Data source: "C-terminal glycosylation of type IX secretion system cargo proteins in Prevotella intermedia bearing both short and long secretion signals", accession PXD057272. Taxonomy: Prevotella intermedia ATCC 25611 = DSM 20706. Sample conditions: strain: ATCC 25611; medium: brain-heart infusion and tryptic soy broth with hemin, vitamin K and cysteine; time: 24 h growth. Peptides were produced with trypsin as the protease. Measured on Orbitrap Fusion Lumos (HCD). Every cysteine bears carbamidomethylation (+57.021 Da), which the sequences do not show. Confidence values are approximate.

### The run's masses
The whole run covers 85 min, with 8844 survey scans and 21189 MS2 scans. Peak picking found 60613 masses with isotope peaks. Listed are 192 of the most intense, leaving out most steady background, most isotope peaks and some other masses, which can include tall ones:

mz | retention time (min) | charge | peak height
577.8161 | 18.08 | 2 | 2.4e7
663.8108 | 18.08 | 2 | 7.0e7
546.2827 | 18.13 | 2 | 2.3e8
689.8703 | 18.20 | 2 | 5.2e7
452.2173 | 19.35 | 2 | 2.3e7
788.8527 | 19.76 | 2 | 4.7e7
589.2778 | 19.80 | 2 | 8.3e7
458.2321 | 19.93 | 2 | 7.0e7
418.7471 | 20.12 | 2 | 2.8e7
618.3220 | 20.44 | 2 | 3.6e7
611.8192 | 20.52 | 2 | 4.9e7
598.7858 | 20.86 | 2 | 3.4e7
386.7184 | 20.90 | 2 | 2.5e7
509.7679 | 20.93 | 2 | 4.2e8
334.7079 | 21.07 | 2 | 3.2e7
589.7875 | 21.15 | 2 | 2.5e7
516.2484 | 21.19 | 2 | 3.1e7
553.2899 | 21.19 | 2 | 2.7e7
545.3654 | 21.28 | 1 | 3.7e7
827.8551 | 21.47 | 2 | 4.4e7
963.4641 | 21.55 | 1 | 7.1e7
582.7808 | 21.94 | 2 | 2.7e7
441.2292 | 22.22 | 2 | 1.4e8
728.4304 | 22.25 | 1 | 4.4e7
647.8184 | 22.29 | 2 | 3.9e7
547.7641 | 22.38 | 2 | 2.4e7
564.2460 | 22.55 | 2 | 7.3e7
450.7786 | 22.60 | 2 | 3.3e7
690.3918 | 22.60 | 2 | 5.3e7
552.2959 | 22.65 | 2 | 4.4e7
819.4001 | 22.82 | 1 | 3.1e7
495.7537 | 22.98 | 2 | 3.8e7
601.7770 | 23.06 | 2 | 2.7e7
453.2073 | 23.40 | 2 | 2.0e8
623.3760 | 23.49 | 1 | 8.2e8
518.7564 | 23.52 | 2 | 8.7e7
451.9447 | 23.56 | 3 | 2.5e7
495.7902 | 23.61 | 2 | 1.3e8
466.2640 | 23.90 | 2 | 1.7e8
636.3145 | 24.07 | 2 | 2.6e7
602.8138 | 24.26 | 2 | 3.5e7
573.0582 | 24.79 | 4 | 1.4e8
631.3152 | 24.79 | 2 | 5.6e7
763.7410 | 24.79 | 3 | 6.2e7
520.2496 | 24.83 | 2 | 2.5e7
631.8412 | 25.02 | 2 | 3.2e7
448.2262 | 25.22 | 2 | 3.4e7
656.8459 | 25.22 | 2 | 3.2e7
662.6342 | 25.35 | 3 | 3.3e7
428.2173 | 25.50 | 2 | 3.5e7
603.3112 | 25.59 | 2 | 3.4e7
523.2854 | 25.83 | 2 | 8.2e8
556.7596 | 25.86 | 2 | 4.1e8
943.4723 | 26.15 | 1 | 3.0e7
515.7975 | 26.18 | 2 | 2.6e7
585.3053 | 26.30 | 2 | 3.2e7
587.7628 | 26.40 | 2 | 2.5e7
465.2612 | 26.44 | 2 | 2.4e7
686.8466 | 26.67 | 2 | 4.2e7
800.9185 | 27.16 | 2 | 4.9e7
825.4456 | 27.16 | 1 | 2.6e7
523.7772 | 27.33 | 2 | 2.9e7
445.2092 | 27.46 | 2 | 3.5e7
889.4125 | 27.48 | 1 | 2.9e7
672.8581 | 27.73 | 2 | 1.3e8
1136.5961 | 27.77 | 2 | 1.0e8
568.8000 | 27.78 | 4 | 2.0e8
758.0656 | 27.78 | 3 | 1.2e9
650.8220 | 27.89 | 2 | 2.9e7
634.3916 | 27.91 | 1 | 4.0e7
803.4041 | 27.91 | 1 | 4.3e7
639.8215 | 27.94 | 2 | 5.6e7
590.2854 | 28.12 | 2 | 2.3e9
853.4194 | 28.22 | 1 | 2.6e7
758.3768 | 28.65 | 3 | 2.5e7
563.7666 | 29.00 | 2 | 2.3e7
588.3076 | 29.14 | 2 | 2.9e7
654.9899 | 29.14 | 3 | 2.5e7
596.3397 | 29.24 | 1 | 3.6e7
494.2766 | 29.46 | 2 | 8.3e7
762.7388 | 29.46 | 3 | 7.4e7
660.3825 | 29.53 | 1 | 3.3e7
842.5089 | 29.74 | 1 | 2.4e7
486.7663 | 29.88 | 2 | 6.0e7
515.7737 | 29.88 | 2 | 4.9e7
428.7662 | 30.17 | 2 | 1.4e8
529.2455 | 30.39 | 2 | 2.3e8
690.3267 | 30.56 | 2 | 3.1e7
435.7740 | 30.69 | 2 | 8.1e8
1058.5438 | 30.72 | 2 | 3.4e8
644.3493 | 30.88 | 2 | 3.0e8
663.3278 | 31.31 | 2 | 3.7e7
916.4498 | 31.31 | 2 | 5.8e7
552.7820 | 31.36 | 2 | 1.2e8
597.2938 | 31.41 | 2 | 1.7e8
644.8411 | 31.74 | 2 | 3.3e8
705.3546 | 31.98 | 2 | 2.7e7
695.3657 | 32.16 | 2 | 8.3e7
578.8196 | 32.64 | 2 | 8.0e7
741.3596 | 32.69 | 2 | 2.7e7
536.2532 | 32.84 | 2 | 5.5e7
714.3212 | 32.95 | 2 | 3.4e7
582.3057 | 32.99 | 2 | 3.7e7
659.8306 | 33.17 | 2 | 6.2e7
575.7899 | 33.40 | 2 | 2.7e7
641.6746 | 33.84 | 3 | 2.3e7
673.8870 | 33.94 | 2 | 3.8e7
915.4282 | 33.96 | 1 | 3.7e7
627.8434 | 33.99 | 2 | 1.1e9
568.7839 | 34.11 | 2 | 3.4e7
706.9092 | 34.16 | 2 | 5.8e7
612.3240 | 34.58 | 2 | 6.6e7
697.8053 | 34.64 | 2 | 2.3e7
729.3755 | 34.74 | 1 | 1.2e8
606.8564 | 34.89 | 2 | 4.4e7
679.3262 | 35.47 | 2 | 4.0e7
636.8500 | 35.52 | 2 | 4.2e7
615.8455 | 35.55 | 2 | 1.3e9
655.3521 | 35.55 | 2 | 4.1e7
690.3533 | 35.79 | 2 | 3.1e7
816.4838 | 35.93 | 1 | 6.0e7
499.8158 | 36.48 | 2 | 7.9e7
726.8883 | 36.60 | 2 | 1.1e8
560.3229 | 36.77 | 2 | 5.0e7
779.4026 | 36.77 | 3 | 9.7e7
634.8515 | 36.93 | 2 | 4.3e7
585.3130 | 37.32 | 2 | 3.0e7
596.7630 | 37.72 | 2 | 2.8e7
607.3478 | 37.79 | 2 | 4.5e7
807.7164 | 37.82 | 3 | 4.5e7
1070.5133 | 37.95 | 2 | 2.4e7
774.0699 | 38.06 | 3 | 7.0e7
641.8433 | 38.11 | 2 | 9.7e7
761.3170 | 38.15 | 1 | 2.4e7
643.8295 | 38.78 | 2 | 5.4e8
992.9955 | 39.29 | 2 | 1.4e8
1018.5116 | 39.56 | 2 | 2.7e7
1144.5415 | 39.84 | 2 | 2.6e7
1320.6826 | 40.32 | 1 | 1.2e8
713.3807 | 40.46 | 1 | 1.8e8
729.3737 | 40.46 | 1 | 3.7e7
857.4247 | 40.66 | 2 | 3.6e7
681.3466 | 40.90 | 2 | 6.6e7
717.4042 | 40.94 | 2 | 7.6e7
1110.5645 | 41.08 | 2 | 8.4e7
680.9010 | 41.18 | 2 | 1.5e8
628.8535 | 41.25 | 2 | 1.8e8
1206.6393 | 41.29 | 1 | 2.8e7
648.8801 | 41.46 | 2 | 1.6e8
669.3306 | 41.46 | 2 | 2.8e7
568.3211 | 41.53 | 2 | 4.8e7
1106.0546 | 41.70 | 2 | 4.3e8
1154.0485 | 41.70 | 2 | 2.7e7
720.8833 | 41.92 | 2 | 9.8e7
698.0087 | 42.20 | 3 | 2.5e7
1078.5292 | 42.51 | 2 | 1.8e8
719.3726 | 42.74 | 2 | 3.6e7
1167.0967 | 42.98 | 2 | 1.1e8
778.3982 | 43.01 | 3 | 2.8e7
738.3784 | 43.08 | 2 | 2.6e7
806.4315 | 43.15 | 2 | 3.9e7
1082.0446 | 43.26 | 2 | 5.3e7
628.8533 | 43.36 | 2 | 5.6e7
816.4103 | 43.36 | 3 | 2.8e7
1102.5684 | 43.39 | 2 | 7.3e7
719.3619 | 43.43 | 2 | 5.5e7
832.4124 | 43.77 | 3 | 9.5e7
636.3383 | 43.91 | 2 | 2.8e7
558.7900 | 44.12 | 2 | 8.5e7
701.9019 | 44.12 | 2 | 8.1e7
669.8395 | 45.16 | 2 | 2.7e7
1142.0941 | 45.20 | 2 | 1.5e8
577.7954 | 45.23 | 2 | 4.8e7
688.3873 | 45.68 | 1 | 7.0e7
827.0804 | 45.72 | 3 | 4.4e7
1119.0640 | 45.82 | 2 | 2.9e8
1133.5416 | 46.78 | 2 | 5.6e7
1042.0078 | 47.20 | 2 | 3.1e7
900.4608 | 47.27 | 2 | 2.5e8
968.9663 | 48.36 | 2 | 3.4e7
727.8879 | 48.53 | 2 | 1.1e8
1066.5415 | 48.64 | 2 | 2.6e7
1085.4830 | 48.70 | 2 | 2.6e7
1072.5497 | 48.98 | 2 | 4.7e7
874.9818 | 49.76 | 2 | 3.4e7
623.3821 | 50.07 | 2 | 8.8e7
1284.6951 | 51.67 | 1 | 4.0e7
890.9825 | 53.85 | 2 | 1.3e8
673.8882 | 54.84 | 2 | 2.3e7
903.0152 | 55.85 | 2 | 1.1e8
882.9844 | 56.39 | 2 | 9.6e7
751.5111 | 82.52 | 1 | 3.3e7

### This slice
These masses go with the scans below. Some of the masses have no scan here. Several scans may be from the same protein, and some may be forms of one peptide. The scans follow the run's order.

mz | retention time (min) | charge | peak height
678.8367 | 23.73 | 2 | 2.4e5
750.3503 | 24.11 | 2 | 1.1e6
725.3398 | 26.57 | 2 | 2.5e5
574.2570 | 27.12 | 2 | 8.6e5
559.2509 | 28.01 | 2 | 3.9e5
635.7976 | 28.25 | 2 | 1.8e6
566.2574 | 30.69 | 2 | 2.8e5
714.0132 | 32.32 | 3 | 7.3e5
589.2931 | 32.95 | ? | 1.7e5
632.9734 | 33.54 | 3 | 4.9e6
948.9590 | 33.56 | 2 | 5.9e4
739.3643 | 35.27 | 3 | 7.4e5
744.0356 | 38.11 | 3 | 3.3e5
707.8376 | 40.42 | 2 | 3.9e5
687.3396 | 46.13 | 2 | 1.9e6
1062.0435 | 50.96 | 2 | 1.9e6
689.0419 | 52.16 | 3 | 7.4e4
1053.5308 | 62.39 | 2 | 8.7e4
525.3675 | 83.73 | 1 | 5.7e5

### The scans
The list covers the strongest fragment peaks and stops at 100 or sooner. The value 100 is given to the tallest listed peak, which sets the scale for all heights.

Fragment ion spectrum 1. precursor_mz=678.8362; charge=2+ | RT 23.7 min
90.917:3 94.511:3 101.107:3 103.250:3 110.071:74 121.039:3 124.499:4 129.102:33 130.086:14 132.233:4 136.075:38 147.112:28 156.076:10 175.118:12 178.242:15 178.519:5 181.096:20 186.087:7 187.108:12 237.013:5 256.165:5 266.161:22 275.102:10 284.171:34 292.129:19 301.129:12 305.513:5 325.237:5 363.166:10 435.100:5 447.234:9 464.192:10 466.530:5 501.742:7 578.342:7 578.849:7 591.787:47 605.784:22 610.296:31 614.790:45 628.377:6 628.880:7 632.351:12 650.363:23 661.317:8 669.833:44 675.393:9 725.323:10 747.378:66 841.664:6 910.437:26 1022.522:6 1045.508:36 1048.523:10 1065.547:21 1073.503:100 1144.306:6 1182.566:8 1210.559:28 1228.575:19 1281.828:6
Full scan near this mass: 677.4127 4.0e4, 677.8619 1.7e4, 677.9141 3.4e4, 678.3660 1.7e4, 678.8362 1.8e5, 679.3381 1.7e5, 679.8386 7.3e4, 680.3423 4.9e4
Putative IDs:
  YQALRDYYHK: 98%
From: Peptidase M16 (CTI16_00765, A0AAJ3RJ54)
Peak assignments:
* 101.107 = immonium K
* 110.071 = immonium H
* 129.102 = y1-H2O
* 130.086 = y1-NH3
* 136.075 = immonium Y
* 147.112 = y1
* 266.161 = y2-H2O
* 275.102 = b2-NH3
* 284.171 = y2
* 292.129 = b2
* 301.129 = internal-YH
* 363.166 = b3
* 447.234 = y3
* 464.192 = internal-YYH
* 605.784 = b9++
* 610.296 = y4
* 632.351 = b5
* 669.833 = precursor-H2O++
* 725.323 = y5
* 747.378 = b6
* 910.437 = b7
* 1045.508 = a8
* 1048.523 = y8-NH3
* 1065.547 = y8
* 1073.503 = b8
* 1182.566 = a9
* 1210.559 = b9

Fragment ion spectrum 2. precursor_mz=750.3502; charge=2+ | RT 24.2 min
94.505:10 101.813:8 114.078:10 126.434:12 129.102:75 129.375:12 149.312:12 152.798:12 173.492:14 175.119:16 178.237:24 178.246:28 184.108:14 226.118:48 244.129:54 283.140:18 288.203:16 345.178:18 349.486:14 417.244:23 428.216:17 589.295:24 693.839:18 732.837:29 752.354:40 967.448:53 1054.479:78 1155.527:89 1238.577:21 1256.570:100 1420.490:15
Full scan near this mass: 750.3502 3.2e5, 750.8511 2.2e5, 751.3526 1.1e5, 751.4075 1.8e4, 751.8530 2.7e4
Putative IDs:
  DKTTSSQYGDELR: 99%
From: Peptidase M16 (CTI16_00765, A0AAJ3RJ54)
Peak assignments:
* 175.119 = y1
* 226.118 = b2-H2O
* 244.129 = b2
* 288.203 = y2
* 345.178 = b3
* 417.244 = y3
* 428.216 = b4-H2O
* 589.295 = y5
* 752.354 = y6
* 967.448 = y8
* 1054.479 = y9
* 1155.527 = y10
* 1256.570 = y11

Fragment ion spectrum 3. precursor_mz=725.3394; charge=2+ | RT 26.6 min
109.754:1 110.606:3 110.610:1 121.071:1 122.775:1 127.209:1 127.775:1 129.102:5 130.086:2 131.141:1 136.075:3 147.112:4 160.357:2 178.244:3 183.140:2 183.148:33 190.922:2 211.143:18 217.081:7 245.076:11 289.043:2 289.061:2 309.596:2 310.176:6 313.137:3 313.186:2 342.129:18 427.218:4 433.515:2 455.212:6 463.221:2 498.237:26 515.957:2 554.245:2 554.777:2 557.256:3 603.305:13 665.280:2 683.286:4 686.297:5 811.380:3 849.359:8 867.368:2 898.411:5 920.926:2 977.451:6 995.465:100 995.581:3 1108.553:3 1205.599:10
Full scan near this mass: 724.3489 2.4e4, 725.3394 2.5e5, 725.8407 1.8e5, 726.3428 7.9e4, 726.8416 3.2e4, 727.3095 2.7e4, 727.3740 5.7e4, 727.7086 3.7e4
Putative IDs:
  N[Deamidated]EPIPSKEDEYK: 99%
From: Peptidase M16 (CTI16_00765, A0AAJ3RJ54)
Peak assignments:
* 129.102 = y1-H2O
* 130.086 = y1-NH3
* 136.075 = immonium Y
* 147.112 = y1
* 183.148 = internal-PI-CO
* 211.143 = internal-PI
* 217.081 = a2
* 245.076 = b2
* 310.176 = y2
* 313.186 = internal-PSK
* 342.129 = b3
* 427.218 = a4
* 455.212 = b4
* 498.237 = y8++
* 554.245 = y4
* 554.777 = y9++
* 557.256 = internal-PSKED
* 603.305 = y10++
* 665.280 = y5-H2O
* 683.286 = y5
* 686.297 = internal-PSKEDE
* 811.380 = y6
* 898.411 = y7
* 977.451 = y8-H2O
* 995.465 = y8
* 1108.553 = y9
* 1205.599 = y10

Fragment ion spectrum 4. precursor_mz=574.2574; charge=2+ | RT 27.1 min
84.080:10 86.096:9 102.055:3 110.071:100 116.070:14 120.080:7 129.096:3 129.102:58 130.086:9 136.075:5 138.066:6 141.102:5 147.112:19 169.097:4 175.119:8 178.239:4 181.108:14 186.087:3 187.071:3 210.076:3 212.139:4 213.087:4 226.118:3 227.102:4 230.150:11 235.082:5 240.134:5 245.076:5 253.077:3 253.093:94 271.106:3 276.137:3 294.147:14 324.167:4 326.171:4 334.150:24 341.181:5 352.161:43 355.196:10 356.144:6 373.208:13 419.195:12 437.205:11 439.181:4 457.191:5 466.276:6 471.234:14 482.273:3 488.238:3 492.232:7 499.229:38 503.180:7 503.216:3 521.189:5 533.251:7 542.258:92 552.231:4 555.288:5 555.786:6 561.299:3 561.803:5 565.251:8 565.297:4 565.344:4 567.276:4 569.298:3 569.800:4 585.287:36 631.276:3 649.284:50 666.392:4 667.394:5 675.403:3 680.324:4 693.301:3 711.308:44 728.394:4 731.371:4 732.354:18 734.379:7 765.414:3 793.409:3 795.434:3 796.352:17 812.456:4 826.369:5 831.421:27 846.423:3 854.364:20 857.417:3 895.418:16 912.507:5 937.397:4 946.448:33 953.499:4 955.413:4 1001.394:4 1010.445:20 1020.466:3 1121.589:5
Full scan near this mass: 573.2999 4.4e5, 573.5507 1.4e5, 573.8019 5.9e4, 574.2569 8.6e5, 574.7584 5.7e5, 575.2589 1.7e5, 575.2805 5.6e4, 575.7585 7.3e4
Putative IDs:
  HDVFPDE[Methyl]M[Oxidation]K: 90%
From: Peptidase M16 (CTI16_00765, A0AAJ3RJ54)
Peak assignments:
* 84.080 = immonium K-NH3
* 110.071 = immonium H
* 120.080 = immonium F
* 129.102 = y1-H2O
* 130.086 = y1-NH3
* 147.112 = y1
* 213.087 = internal-PD
* 230.150 = y2-CH4SO
* 235.082 = b2-H2O
* 253.093 = b2
* 276.137 = y2-H2O
* 294.147 = y2
* 324.167 = a3
* 334.150 = b3-H2O
* 352.161 = b3
* 356.144 = internal-PDE[Methyl]
* 373.208 = y3-CH4SO
* 419.195 = y3-H2O
* 437.205 = y3
* 471.234 = a4
* 499.229 = b4
* 503.180 = internal-PDE[Methyl]M[Oxidation]
* 503.216 = internal-FPDE[Methyl]
* 542.258 = precursor-CH4SO++
* 552.231 = y4
* 565.251 = precursor-H2O++
* 585.287 = y5-CH4SO
* 631.276 = y5-H2O
* 649.284 = y5
* 693.301 = b6-H2O
* 711.308 = b6
* 732.354 = y6-CH4SO
* 796.352 = y6
* 826.369 = a7
* 831.421 = y7-CH4SO
* 854.364 = b7
* 895.418 = y7
* 937.397 = b8-CH4SO
* 946.448 = y8-CH4SO
* 1001.394 = b8
* 1010.445 = y8

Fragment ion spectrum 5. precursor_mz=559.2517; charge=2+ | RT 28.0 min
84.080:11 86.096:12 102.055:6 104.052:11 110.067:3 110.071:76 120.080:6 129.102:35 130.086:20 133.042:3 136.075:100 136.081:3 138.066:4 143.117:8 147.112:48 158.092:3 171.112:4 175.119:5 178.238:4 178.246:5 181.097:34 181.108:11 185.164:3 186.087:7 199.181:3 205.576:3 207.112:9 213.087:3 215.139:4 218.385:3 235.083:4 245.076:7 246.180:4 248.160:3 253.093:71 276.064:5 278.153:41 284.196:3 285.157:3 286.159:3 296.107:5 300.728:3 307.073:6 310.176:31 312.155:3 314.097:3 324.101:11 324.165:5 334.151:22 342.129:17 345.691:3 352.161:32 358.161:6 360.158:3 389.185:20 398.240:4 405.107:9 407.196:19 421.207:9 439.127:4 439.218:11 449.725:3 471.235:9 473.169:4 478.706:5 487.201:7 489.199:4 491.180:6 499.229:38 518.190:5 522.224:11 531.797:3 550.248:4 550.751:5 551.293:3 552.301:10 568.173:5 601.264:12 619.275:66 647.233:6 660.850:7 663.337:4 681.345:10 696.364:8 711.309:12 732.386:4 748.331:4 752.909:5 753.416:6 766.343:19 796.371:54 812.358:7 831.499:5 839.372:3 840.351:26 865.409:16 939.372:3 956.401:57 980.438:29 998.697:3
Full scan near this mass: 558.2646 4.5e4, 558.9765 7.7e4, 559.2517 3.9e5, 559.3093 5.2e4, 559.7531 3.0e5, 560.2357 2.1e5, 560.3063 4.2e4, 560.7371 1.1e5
Against scan 4, the neutral mass is about 30.01 Da lighter. The peaks in common include that scan's b2, b3, b4, b6 and y1. Moved by the same mass: that scan's y3 to 407.196, y4 to 522.224, y5 to 619.275, y6 to 766.343, y7 to 865.409.
Putative IDs:
  HDVFPDEMK: 99%
From: Peptidase M16 (CTI16_00765, A0AAJ3RJ54)
Peak assignments:
* 84.080 = immonium K-NH3
* 102.055 = immonium E
* 104.052 = immonium M
* 110.071 = immonium H
* 120.080 = immonium F
* 129.102 = y1-H2O
* 130.086 = y1-NH3
* 147.112 = y1
* 213.087 = internal-PD
* 235.083 = b2-H2O
* 245.076 = internal-DE
* 253.093 = b2
* 278.153 = y2
* 324.165 = a3
* 334.151 = b3-H2O
* 342.129 = internal-PDE
* 352.161 = b3
* 389.185 = y3-H2O
* 407.196 = y3
* 471.235 = a4
* 473.169 = internal-PDEM
* 489.199 = internal-FPDE
* 499.229 = b4
* 522.224 = y4
* 550.248 = precursor-H2O++
* 550.751 = precursor-H2O++ isotope
* 601.264 = y5-H2O
* 619.275 = y5
* 711.309 = b6
* 748.331 = y6-H2O
* 766.343 = y6
* 812.358 = a7
* 840.351 = b7
* 865.409 = y7
* 980.438 = y8
Looks chimeric with: YCDEIEYK, 2+, precursor 560.24. Ions: y2 310.176, b2 324.101, b3 439.127, y3 439.218, y4 552.301, b4 568.173, y5 681.345, y6 796.371, y7 956.401

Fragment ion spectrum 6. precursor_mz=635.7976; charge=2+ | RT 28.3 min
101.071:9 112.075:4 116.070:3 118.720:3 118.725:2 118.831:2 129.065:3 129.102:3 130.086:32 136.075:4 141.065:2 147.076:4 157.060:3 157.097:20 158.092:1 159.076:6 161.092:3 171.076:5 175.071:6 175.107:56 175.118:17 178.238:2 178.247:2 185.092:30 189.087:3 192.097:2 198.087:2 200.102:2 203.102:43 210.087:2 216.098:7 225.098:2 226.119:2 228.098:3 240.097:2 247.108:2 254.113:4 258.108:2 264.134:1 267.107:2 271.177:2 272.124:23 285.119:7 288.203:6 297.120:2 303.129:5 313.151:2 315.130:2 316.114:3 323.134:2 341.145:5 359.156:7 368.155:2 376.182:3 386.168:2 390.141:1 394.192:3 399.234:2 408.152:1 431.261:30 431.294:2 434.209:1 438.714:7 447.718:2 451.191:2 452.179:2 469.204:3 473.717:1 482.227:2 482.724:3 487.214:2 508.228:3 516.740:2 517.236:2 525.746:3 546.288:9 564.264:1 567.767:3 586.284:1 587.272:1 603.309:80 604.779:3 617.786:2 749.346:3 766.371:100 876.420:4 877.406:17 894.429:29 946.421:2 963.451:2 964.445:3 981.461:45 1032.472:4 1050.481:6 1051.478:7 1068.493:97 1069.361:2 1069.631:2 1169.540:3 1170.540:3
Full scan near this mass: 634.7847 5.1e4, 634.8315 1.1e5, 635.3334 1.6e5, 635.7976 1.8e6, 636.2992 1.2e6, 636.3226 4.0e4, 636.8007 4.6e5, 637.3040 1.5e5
Putative IDs:
  TTSSQYGDE[Methyl]LR: 85%
From: Peptidase M16 (CTI16_00765, A0AAJ3RJ54)
Peak assignments:
* 101.071 = immonium Q
* 136.075 = immonium Y
* 147.076 = internal-SS-CO
* 157.060 = internal-SS-H2O
* 158.092 = y1-NH3
* 161.092 = internal-TS-CO
* 171.076 = internal-TS-H2O
* 175.071 = internal-SS
* 175.107 = a2
* 175.118 = y1
* 185.092 = b2-H2O
* 189.087 = internal-TS
* 198.087 = internal-SQ-H2O
* 203.102 = b2
* 216.098 = internal-SQ
* 271.177 = y2-NH3
* 272.124 = b3-H2O
* 285.119 = internal-SSQ-H2O
* 288.203 = y2
* 303.129 = internal-SSQ
* 316.114 = internal-GDE[Methyl]
* 359.156 = b4-H2O
* 431.261 = y3
* 438.714 = y7-H2O++
* 447.718 = y7++
* 482.227 = y8-H2O++
* 482.724 = y8-NH3++
* 487.214 = b5-H2O
* 525.746 = y9-H2O++
* 546.288 = y4
* 586.284 = y5-NH3
* 603.309 = y5
* 749.346 = y6-NH3
* 766.371 = y6
* 876.420 = y7-H2O
* 877.406 = y7-NH3
* 894.429 = y7
* 963.451 = y8-H2O
* 981.461 = y8
* 1050.481 = y9-H2O
* 1051.478 = y9-H2O isotope
* 1068.493 = y9
* 1169.540 = y10
* 1170.540 = y10 isotope

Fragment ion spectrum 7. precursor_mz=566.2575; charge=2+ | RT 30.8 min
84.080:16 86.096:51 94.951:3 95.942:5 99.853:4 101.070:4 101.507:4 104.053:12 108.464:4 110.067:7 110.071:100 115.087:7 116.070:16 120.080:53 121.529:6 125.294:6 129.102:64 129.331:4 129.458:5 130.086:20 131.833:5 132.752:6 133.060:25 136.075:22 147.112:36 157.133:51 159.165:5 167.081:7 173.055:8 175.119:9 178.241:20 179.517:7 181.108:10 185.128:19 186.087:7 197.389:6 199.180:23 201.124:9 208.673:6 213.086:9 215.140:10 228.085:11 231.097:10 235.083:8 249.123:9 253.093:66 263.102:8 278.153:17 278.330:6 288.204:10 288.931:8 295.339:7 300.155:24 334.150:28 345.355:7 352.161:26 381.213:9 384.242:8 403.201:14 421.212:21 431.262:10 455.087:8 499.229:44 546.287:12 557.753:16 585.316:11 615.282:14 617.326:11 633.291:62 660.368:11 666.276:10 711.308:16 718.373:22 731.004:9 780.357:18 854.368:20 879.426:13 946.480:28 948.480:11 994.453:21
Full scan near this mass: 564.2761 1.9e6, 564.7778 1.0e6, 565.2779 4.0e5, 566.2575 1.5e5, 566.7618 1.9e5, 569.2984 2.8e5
Compared with scan 5, the neutral mass is about 14.01 Da heavier. Shared peaks include that scan's b2, b3, b4, b6, y1 and y2. Moved by the same mass: that scan's b7 to 854.368, y3 to 421.212, y5 to 633.291, y6 to 780.357, y7 to 879.426.
Putative IDs:
  HDVFPDE[Methyl]MK: 90%
From: Peptidase M16 (CTI16_00765, A0AAJ3RJ54)
Peak assignments:
* 84.080 = immonium K-NH3
* 104.053 = immonium M
* 110.071 = immonium H
* 120.080 = immonium F
* 129.102 = y1-H2O
* 130.086 = y1-NH3
* 147.112 = y1
* 213.086 = internal-PD
* 235.083 = b2-H2O
* 253.093 = b2
* 278.153 = y2
* 334.150 = b3-H2O
* 352.161 = b3
* 403.201 = y3-H2O
* 421.212 = y3
* 499.229 = b4
* 615.282 = y5-H2O
* 633.291 = y5
* 711.308 = b6
* 780.357 = y6
* 854.368 = b7
* 879.426 = y7
* 994.453 = y8

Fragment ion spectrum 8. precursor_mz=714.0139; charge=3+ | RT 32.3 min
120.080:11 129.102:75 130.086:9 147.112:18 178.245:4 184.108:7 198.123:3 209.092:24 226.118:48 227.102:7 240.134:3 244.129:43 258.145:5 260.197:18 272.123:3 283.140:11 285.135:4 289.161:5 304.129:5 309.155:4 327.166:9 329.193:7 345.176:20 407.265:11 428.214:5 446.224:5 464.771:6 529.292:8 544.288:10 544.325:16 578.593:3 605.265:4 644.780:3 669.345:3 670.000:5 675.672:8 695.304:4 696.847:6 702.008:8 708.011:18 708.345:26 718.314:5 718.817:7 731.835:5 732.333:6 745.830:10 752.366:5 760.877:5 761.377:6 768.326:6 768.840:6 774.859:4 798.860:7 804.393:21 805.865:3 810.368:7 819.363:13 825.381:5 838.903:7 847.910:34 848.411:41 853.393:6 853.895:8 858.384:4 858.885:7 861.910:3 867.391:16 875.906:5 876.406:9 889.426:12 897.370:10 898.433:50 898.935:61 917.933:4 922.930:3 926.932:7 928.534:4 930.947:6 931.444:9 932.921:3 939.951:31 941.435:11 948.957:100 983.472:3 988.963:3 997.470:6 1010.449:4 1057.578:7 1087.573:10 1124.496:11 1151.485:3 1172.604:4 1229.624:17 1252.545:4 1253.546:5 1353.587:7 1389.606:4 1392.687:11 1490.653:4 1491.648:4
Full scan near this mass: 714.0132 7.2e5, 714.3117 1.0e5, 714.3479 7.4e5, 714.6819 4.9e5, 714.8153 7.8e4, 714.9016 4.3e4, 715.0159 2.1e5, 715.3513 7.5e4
Compared with scan 2, the neutral mass is about 640.33 Da heavier. Shared peaks include scan 2's b2 and b3. Moved by the same mass: that scan's y2 to 928.534 (y7 here), y3 to 1057.578 (y8 here), y5 to 1229.624 (y10 here), y6 to 1392.687 (y11 here).
Putative IDs:
  DKTTSSQYGDELRDHFLK: 99%
From: Peptidase M16 (CTI16_00765, A0AAJ3RJ54)
Peak assignments:
* 120.080 = immonium F
* 129.102 = y1-H2O
* 130.086 = y1-NH3
* 147.112 = y1
* 226.118 = b2-H2O
* 227.102 = b2-NH3
* 244.129 = b2
* 260.197 = y2
* 285.135 = internal-HF
* 327.166 = b3-H2O
* 345.176 = b3
* 407.265 = y3
* 428.214 = b4-H2O
* 446.224 = b4
* 464.771 = y7++
* 529.292 = y8++
* 544.325 = y4
* 675.672 = y17+++
* 696.847 = y11++
* 708.011 = precursor-H2O+++
* 708.345 = precursor-NH3+++
* 752.366 = y12-NH3++
* 760.877 = y12++
* 761.377 = y12++ isotope
* 798.860 = b14++
* 804.393 = y13++
* 838.903 = y14-H2O++
* 847.910 = y14++
* 848.411 = y14++ isotope
* 858.384 = b15-H2O++
* 858.885 = b15-H2O++ isotope
* 867.391 = b15++
* 889.426 = y15-H2O++
* 898.433 = y15++
* 898.935 = y15++ isotope
* 928.534 = y7
* 939.951 = y16-H2O++
* 948.957 = y16++
* 997.470 = b17++
* 1057.578 = y8
* 1172.604 = y9
* 1229.624 = y10
* 1392.687 = y11

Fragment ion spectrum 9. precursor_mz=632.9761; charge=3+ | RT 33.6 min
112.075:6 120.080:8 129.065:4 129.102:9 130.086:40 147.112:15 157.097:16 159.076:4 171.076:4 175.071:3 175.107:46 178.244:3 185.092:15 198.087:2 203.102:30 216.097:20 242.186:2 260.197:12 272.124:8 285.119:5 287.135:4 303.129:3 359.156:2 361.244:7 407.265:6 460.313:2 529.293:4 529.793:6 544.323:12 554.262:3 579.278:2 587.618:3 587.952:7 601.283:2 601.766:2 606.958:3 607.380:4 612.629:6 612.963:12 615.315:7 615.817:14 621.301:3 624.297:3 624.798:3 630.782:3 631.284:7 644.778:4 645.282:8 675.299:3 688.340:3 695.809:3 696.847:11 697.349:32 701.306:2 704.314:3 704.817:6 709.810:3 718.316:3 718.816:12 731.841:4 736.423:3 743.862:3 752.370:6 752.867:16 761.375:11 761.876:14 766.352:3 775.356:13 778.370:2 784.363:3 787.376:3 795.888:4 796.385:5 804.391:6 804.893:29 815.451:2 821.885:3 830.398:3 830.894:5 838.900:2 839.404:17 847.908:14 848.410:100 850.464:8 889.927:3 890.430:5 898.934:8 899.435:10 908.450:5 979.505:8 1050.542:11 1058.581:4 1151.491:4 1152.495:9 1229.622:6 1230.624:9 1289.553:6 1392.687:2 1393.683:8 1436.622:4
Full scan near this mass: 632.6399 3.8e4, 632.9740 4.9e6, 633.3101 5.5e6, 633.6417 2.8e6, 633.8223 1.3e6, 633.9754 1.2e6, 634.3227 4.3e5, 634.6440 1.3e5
Relative to scan 8, this peptide measures about 243.11 Da lighter. Shared peaks include that scan's y3, y4, y8++, y10, y11, y11++, y13++ and y14++.
Putative IDs:
  TTSSQYGDELRDHFLK: 99%
From: Peptidase M16 (CTI16_00765, A0AAJ3RJ54)
Peak assignments:
* 120.080 = immonium F
* 129.102 = y1-H2O
* 130.086 = y1-NH3
* 147.112 = y1
* 175.107 = a2
* 185.092 = b2-H2O
* 203.102 = b2
* 242.186 = y2-H2O
* 260.197 = y2
* 272.124 = b3-H2O
* 285.119 = internal-SSQ-H2O
* 303.129 = internal-SSQ
* 359.156 = b4-H2O
* 407.265 = y3
* 529.293 = y8++
* 544.323 = y4
* 615.315 = y10++
* 688.340 = y11-NH3++
* 696.847 = y11++
* 752.370 = y12-NH3++
* 804.391 = y13++
* 815.451 = y6
* 838.900 = y14-H2O++
* 847.908 = y14++
* 1229.622 = y10
* 1230.624 = y10 isotope
* 1392.687 = y11
Looks chimeric with: TNAENEFVTIK, 2+, precursor 633.32. Ions: b2 216.097, b3 287.135, y3 361.244, y4 460.313, y5 607.380, y6 736.423, y7 850.464, y8 979.505, y9 1050.542

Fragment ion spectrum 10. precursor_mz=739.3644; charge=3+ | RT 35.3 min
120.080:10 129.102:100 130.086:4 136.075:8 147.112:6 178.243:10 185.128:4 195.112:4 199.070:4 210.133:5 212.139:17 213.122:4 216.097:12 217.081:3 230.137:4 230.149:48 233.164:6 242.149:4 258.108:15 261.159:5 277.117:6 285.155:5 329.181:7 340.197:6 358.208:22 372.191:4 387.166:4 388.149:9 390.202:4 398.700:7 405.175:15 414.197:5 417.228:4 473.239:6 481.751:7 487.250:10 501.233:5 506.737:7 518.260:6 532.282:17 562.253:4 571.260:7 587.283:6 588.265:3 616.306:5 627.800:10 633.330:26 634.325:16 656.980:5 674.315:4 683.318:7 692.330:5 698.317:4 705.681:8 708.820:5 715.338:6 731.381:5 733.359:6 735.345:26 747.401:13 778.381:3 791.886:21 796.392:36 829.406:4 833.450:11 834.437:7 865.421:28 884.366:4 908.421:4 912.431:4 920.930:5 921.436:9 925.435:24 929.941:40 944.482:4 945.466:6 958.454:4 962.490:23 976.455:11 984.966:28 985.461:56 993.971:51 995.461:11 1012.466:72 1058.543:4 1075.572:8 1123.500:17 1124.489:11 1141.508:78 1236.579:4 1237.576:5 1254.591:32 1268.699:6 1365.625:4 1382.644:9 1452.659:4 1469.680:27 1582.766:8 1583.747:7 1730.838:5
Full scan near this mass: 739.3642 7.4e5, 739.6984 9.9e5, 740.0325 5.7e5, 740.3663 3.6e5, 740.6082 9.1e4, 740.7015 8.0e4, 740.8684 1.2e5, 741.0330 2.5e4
Putative IDs:
  TKQEFLSQIESEYTNRDK: 99%
From: Peptidase M16 (CTI16_00765, A0AAJ3RJ54)
Peak assignments:
* 120.080 = immonium F
* 129.102 = y1-H2O
* 130.086 = y1-NH3
* 136.075 = immonium Y
* 147.112 = y1
* 199.070 = internal-ES-H2O
* 212.139 = b2-H2O
* 213.122 = b2-NH3
* 216.097 = internal-SQ
* 217.081 = internal-ES
* 230.149 = b2
* 233.164 = internal-FL-CO
* 242.149 = internal-QI
* 258.108 = internal-QE
* 261.159 = internal-FL
* 277.117 = internal-EF
* 329.181 = internal-LSQ
* 340.197 = b3-H2O
* 358.208 = b3
* 372.191 = internal-EFL-H2O
* 387.166 = internal-QEF-H2O
* 390.202 = internal-EFL
* 398.700 = y6++
* 405.175 = internal-QEF
* 473.239 = b8-NH3++
* 481.751 = b8++
* 487.250 = b4
* 506.737 = y8++
* 518.260 = internal-QEFL
* 532.282 = y4
* 562.253 = y9-H2O++
* 571.260 = y9++
* 616.306 = b5-H2O
* 627.800 = y10++
* 633.330 = y5
* 683.318 = y11-NH3++
* 705.681 = y17+++
* 733.359 = precursor-H2O+++
* 735.345 = y12++
* 747.401 = b6
* 778.381 = y6-H2O
* 791.886 = y13++
* 796.392 = y6
* 834.437 = b7
* 865.421 = y14++
* 920.930 = y15-H2O++
* 921.436 = y15-NH3++
* 925.435 = y7
* 929.941 = y15++
* 944.482 = b8-H2O
* 945.466 = b8-NH3
* 962.490 = b8
* 984.966 = y16-H2O++
* 985.461 = y16-NH3++
* 993.971 = y16++
* 1012.466 = y8
* 1058.543 = b9-NH3
* 1075.572 = b9
* 1123.500 = y9-H2O
* 1124.489 = y9-NH3
* 1141.508 = y9
* 1236.579 = y10-H2O
* 1237.576 = y10-NH3
* 1254.591 = y10
* 1365.625 = y11-NH3
* 1382.644 = y11
* 1452.659 = y12-NH3
* 1469.680 = y12
* 1582.766 = y13
* 1583.747 = b13

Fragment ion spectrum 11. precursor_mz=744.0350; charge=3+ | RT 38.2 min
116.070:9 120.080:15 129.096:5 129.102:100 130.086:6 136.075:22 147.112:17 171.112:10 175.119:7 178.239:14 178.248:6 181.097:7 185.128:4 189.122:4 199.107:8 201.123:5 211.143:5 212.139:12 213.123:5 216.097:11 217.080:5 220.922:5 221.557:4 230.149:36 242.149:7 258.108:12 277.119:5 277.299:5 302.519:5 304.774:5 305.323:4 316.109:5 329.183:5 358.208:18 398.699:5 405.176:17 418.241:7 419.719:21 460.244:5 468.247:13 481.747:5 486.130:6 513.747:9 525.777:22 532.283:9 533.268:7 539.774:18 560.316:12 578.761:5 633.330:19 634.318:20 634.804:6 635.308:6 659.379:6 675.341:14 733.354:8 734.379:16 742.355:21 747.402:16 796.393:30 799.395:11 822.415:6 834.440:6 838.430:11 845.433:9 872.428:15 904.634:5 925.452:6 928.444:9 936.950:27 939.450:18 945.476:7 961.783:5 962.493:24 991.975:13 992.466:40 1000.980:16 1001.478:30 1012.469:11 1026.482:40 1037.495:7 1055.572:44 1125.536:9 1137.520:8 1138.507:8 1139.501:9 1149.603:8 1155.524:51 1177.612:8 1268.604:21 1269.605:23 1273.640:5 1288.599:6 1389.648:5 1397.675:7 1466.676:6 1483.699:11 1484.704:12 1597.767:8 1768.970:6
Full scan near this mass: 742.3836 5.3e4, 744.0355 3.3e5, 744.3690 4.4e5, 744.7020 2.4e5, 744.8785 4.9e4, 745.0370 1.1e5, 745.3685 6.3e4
Against scan 10, this peptide measures about 14.01 Da heavier. The peaks in common include that scan's b7, b8, b8++, y1, y4, y5, y6 and y6++. Shifted by that mass, divided by the ion's charge: scan 10's b13 to 1597.767, y7 to 939.450, y8 to 1026.482, y8++ to 513.747, y9 to 1155.524.
Putative IDs:
  TKQEFLSQIESE[Methyl]YTNRDK: 90%
From: Peptidase M16 (CTI16_00765, A0AAJ3RJ54)
Peak assignments:
* 120.080 = immonium F
* 129.102 = y1-H2O
* 130.086 = y1-NH3
* 136.075 = immonium Y
* 147.112 = y1
* 201.123 = internal-LS
* 212.139 = b2-H2O
* 213.123 = b2-NH3
* 216.097 = internal-SQ
* 217.080 = internal-ES
* 230.149 = b2
* 242.149 = internal-QI
* 258.108 = internal-QE
* 277.119 = internal-EF
* 329.183 = internal-LSQ
* 358.208 = b3
* 398.699 = y6++
* 405.176 = internal-QEF
* 418.241 = y3
* 481.747 = b8++
* 513.747 = y8++
* 532.283 = y4
* 533.268 = internal-KQEF
* 633.330 = y5
* 634.318 = b5
* 634.804 = y10++
* 635.308 = y10++ isotope
* 733.354 = y12-H2O++
* 742.355 = y12++
* 747.402 = b6
* 796.393 = y6
* 799.395 = b13++
* 834.440 = b7
* 872.428 = y14++
* 928.444 = y15-NH3++
* 936.950 = y15++
* 939.450 = y7
* 962.493 = b8
* 991.975 = y16-H2O++
* 992.466 = y16-NH3++
* 1000.980 = y16++
* 1001.478 = y16++ isotope
* 1026.482 = y8
* 1137.520 = y9-H2O
* 1138.507 = y9-NH3
* 1139.501 = y9-NH3 isotope
* 1155.524 = y9
* 1268.604 = y10
* 1269.605 = y10 isotope
* 1273.640 = b11-H2O
* 1466.676 = y12-NH3
* 1483.699 = y12
* 1484.704 = y12 isotope
* 1597.767 = b13

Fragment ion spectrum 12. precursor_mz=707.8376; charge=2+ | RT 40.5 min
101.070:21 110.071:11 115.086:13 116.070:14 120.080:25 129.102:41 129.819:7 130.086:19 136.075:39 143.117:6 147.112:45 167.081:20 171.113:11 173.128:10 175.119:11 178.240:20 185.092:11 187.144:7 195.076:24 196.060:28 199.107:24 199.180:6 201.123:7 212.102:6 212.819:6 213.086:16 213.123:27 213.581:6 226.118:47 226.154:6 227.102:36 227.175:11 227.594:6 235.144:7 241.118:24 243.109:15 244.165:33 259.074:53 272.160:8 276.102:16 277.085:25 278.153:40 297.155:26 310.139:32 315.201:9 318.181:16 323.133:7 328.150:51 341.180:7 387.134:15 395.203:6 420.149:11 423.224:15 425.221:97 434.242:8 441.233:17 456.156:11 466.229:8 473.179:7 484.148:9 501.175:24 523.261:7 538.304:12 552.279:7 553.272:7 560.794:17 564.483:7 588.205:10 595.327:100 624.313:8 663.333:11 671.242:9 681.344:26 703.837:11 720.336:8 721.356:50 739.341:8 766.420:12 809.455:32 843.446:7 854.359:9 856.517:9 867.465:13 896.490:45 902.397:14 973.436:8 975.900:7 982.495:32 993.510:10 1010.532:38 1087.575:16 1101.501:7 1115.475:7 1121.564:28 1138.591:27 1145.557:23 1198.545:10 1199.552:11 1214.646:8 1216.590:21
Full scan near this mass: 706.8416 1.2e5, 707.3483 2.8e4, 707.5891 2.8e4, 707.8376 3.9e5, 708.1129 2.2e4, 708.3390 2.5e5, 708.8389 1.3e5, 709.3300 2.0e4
Putative IDs:
  EM[Oxidation]QNSTIGIFMK: 99%
From: Peptidase M16 (CTI16_00765, A0AAJ3RJ54)
Peak assignments:
* 101.070 = immonium Q
* 120.080 = immonium F
* 129.102 = y1-H2O
* 130.086 = y1-NH3
* 147.112 = y1
* 213.086 = b2-CH4SO
* 259.074 = b2-H2O
* 272.160 = internal-TIG
* 277.085 = b2
* 278.153 = y2
* 318.181 = internal-GIF
* 387.134 = b3-H2O
* 425.221 = y3
* 501.175 = b4-H2O
* 538.304 = y4
* 560.794 = y10-H2O++
* 588.205 = b5-H2O
* 595.327 = y5
* 809.455 = y7
* 896.490 = y8
* 973.436 = b9-NH3
* 993.510 = y9-NH3
* 1010.532 = y9
* 1121.564 = y10-NH3
* 1138.591 = y10

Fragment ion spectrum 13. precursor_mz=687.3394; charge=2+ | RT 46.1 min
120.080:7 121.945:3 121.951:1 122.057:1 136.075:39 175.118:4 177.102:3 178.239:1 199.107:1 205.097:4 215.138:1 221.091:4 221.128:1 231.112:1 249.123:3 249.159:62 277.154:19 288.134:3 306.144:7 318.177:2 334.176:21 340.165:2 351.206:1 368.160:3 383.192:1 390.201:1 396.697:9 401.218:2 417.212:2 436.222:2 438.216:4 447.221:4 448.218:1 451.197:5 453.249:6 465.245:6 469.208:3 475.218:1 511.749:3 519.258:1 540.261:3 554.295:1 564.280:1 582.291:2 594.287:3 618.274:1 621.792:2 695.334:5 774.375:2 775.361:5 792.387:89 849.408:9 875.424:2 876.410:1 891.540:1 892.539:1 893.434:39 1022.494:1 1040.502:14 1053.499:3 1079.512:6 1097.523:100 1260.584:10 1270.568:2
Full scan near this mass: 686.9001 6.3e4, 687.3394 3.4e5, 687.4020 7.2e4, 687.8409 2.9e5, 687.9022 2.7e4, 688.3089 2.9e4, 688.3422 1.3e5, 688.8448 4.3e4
Putative IDs:
  LYGFTPTEFE[Methyl]R: 90%
From: Peptidase M16 (CTI16_00765, A0AAJ3RJ54)
Peak assignments:
* 120.080 = immonium F
* 136.075 = immonium Y
* 175.118 = y1
* 177.102 = internal-GF-CO
* 199.107 = internal-TP
* 205.097 = internal-GF
* 221.091 = internal-YG
* 221.128 = internal-FT-CO
* 231.112 = internal-FT-H2O
* 249.123 = internal-FT
* 249.159 = a2
* 277.154 = b2
* 288.134 = internal-GFT-H2O
* 306.144 = internal-GFT
* 318.177 = y2
* 334.176 = b3
* 368.160 = internal-YGF
* 396.697 = y6++
* 438.216 = y7-H2O++
* 447.221 = y7++
* 448.218 = y3-NH3
* 465.245 = y3
* 469.208 = internal-YGFT
* 475.218 = internal-PTEF
* 511.749 = y8-H2O++
* 540.261 = y9-H2O++
* 554.295 = a5
* 564.280 = b5-H2O
* 582.291 = b5
* 594.287 = y4
* 618.274 = internal-PTEFE[Methyl]
* 621.792 = y10-H2O++
* 695.334 = y5
* 774.375 = y6-H2O
* 775.361 = y6-NH3
* 792.387 = y6
* 875.424 = y7-H2O
* 876.410 = y7-NH3
* 893.434 = y7
* 1022.494 = y8-H2O
* 1040.502 = y8
* 1079.512 = y9-H2O
* 1097.523 = y9
* 1260.584 = y10

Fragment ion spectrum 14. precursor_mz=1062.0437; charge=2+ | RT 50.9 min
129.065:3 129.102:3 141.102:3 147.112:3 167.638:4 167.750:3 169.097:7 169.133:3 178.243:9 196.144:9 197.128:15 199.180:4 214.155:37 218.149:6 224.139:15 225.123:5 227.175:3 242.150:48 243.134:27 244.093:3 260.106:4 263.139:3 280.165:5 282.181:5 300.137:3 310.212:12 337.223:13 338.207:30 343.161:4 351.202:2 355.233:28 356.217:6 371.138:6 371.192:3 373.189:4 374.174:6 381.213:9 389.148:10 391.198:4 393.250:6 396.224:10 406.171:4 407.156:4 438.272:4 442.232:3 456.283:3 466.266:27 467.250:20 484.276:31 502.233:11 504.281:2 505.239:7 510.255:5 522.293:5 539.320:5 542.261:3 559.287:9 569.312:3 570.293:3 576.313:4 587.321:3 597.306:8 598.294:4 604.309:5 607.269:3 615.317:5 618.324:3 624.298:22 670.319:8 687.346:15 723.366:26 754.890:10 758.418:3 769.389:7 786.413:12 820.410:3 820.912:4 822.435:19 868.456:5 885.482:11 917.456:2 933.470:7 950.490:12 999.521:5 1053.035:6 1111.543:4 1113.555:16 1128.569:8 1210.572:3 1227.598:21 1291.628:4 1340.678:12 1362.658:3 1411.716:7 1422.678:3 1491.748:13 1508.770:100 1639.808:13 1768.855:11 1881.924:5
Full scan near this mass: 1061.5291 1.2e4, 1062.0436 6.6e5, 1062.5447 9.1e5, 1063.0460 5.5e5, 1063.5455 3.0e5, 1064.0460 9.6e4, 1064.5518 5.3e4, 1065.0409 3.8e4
Putative IDs:
  QLIEMPALNYQVVNEYAK: 99%
From: Peptidase M16 (CTI16_00765, A0AAJ3RJ54)
Peak assignments:
* 129.102 = y1-H2O
* 141.102 = internal-PA-CO
* 147.112 = y1
* 169.097 = internal-PA
* 199.180 = internal-LI-CO
* 214.155 = a2
* 218.149 = y2
* 224.139 = b2-H2O
* 225.123 = b2-NH3
* 227.175 = internal-LI
* 242.150 = b2
* 243.134 = internal-IE
* 244.093 = internal-NE
* 282.181 = internal-PAL
* 300.137 = internal-MPA
* 337.223 = b3-H2O
* 338.207 = b3-NH3
* 343.161 = internal-VNE
* 355.233 = b3
* 356.217 = internal-LIE
* 374.174 = internal-IEM
* 381.213 = y3
* 391.198 = internal-LNY
* 396.224 = internal-PALN
* 406.171 = internal-NYQ
* 407.156 = internal-NEY
* 442.232 = internal-VVNE
* 456.283 = a4
* 466.266 = b4-H2O
* 467.250 = b4-NH3
* 484.276 = b4
* 505.239 = internal-NYQV
* 510.255 = y4
* 559.287 = internal-PALNY
* 587.321 = a5
* 597.306 = b5-H2O
* 598.294 = b5-NH3
* 607.269 = y5-NH3
* 615.317 = b5
* 624.298 = y5
* 687.346 = internal-PALNYQ
* 723.366 = y6
* 754.890 = y13++
* 820.410 = y14++
* 820.912 = y14++ isotope
* 822.435 = y7
* 933.470 = y8-NH3
* 950.490 = y8
* 1053.035 = precursor-H2O++
* 1113.555 = y9
* 1210.572 = y10-NH3
* 1227.598 = y10
* 1340.678 = y11
* 1411.716 = y12
* 1491.748 = y13-NH3
* 1508.770 = y13
* 1639.808 = y14
* 1768.855 = y15
* 1881.924 = y16

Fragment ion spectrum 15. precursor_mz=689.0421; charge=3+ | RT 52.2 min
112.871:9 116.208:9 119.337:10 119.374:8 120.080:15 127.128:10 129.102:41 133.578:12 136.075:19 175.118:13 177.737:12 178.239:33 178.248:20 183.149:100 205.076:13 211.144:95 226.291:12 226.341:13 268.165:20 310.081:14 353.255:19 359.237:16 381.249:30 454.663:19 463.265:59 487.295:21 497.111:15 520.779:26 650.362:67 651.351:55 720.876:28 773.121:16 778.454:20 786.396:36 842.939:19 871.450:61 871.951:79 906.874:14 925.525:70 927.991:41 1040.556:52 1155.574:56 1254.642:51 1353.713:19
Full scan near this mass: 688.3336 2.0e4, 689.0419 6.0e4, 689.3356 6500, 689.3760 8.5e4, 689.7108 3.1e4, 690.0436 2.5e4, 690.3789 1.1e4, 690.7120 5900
Putative IDs:
  LPIGLMSVVDN[Deamidated]FKYQALR: 99%
From: Peptidase M16 (CTI16_00765, A0AAJ3RJ54)
Peak assignments:
* 120.080 = immonium F
* 136.075 = immonium Y
* 175.118 = y1
* 183.149 = a2
* 211.144 = b2
* 268.165 = internal-PIG
* 353.255 = a4
* 359.237 = y3
* 381.249 = b4
* 463.265 = y7++
* 487.295 = y4
* 520.779 = y8++
* 650.362 = y5
* 651.351 = y17+++
* 720.876 = y12++
* 778.454 = y6
* 786.396 = y13++
* 842.939 = y14++
* 871.450 = y15++
* 871.951 = y15++ isotope
* 925.525 = y7
* 927.991 = y16++
* 1040.556 = y8
* 1155.574 = y9
* 1254.642 = y10
* 1353.713 = y11

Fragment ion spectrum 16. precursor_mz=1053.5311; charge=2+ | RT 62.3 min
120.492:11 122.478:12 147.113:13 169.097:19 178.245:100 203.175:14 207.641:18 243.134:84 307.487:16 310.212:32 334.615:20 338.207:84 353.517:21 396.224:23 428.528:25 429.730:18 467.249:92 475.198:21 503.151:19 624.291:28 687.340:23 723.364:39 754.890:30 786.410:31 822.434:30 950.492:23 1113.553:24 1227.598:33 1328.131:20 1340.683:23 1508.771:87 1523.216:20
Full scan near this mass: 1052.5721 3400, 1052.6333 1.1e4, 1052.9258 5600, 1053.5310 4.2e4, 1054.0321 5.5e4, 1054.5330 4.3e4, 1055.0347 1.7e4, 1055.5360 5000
Compared with scan 14, the neutral mass is about 17.03 Da lighter. The peaks in common include that scan's y6, y7, y8, y9, y10, y11, y13 and y13++. Shifted by that mass: that scan's b3 to 338.207, b4 to 467.249.
Putative IDs:
  [Gln->pyro-Glu]-QLIEMPALNYQVVNEYAK: 99%
From: Peptidase M16 (CTI16_00765, A0AAJ3RJ54)
Peak assignments:
* 147.113 = y1
* 169.097 = internal-PA
* 243.134 = internal-IE
* 310.212 = a3
* 338.207 = b3
* 396.224 = internal-PALN
* 467.249 = b4
* 687.340 = internal-PALNYQ
* 723.364 = y6
* 754.890 = y13++
* 822.434 = y7
* 950.492 = y8
* 1113.553 = y9
* 1227.598 = y10
* 1340.683 = y11
* 1508.771 = y13

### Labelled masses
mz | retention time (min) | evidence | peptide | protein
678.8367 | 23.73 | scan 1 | YQALRDYYHK | Peptidase M16 (A0AAJ3RJ54)
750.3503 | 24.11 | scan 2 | DKTTSSQYGDELR | Peptidase M16 (A0AAJ3RJ54)
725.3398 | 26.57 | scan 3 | N[Deamidated]EPIPSKEDEYK | Peptidase M16 (A0AAJ3RJ54)
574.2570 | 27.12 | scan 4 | HDVFPDE[Methyl]M[Oxidation]K | Peptidase M16 (A0AAJ3RJ54)
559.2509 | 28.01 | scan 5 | HDVFPDEMK | Peptidase M16 (A0AAJ3RJ54)
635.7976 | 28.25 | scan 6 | TTSSQYGDE[Methyl]LR | Peptidase M16 (A0AAJ3RJ54)
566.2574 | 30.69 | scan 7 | HDVFPDE[Methyl]MK | Peptidase M16 (A0AAJ3RJ54)
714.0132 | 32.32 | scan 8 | DKTTSSQYGDELRDHFLK | Peptidase M16 (A0AAJ3RJ54)
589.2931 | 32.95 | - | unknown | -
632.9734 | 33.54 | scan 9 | TTSSQYGDELRDHFLK | Peptidase M16 (A0AAJ3RJ54)
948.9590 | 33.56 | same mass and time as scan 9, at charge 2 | TTSSQYGDELRDHFLK | Peptidase M16 (A0AAJ3RJ54)
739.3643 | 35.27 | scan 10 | TKQEFLSQIESEYTNRDK | Peptidase M16 (A0AAJ3RJ54)
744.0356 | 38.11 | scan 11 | TKQEFLSQIESE[Methyl]YTNRDK | Peptidase M16 (A0AAJ3RJ54)
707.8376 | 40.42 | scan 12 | EM[Oxidation]QNSTIGIFMK | Peptidase M16 (A0AAJ3RJ54)
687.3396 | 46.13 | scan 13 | LYGFTPTEFE[Methyl]R | Peptidase M16 (A0AAJ3RJ54)
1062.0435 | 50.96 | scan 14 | QLIEMPALNYQVVNEYAK | Peptidase M16 (A0AAJ3RJ54)
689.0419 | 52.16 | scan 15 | LPIGLMSVVDN[Deamidated]FKYQALR | Peptidase M16 (A0AAJ3RJ54)
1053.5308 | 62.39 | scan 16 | [Gln->pyro-Glu]-QLIEMPALNYQVVNEYAK | Peptidase M16 (A0AAJ3RJ54)
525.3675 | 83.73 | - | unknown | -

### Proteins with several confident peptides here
- Scans 1, 2, 3, 4, 5, 6, 7, 8, 9, 10, 11, 12, 13, 14, 15 and 16: 12 peptides of Peptidase M16 (CTI16_00765, A0AAJ3RJ54). These scans cover residues 194-216, 276-296, 376-432 and 436-453 of its 938 residues.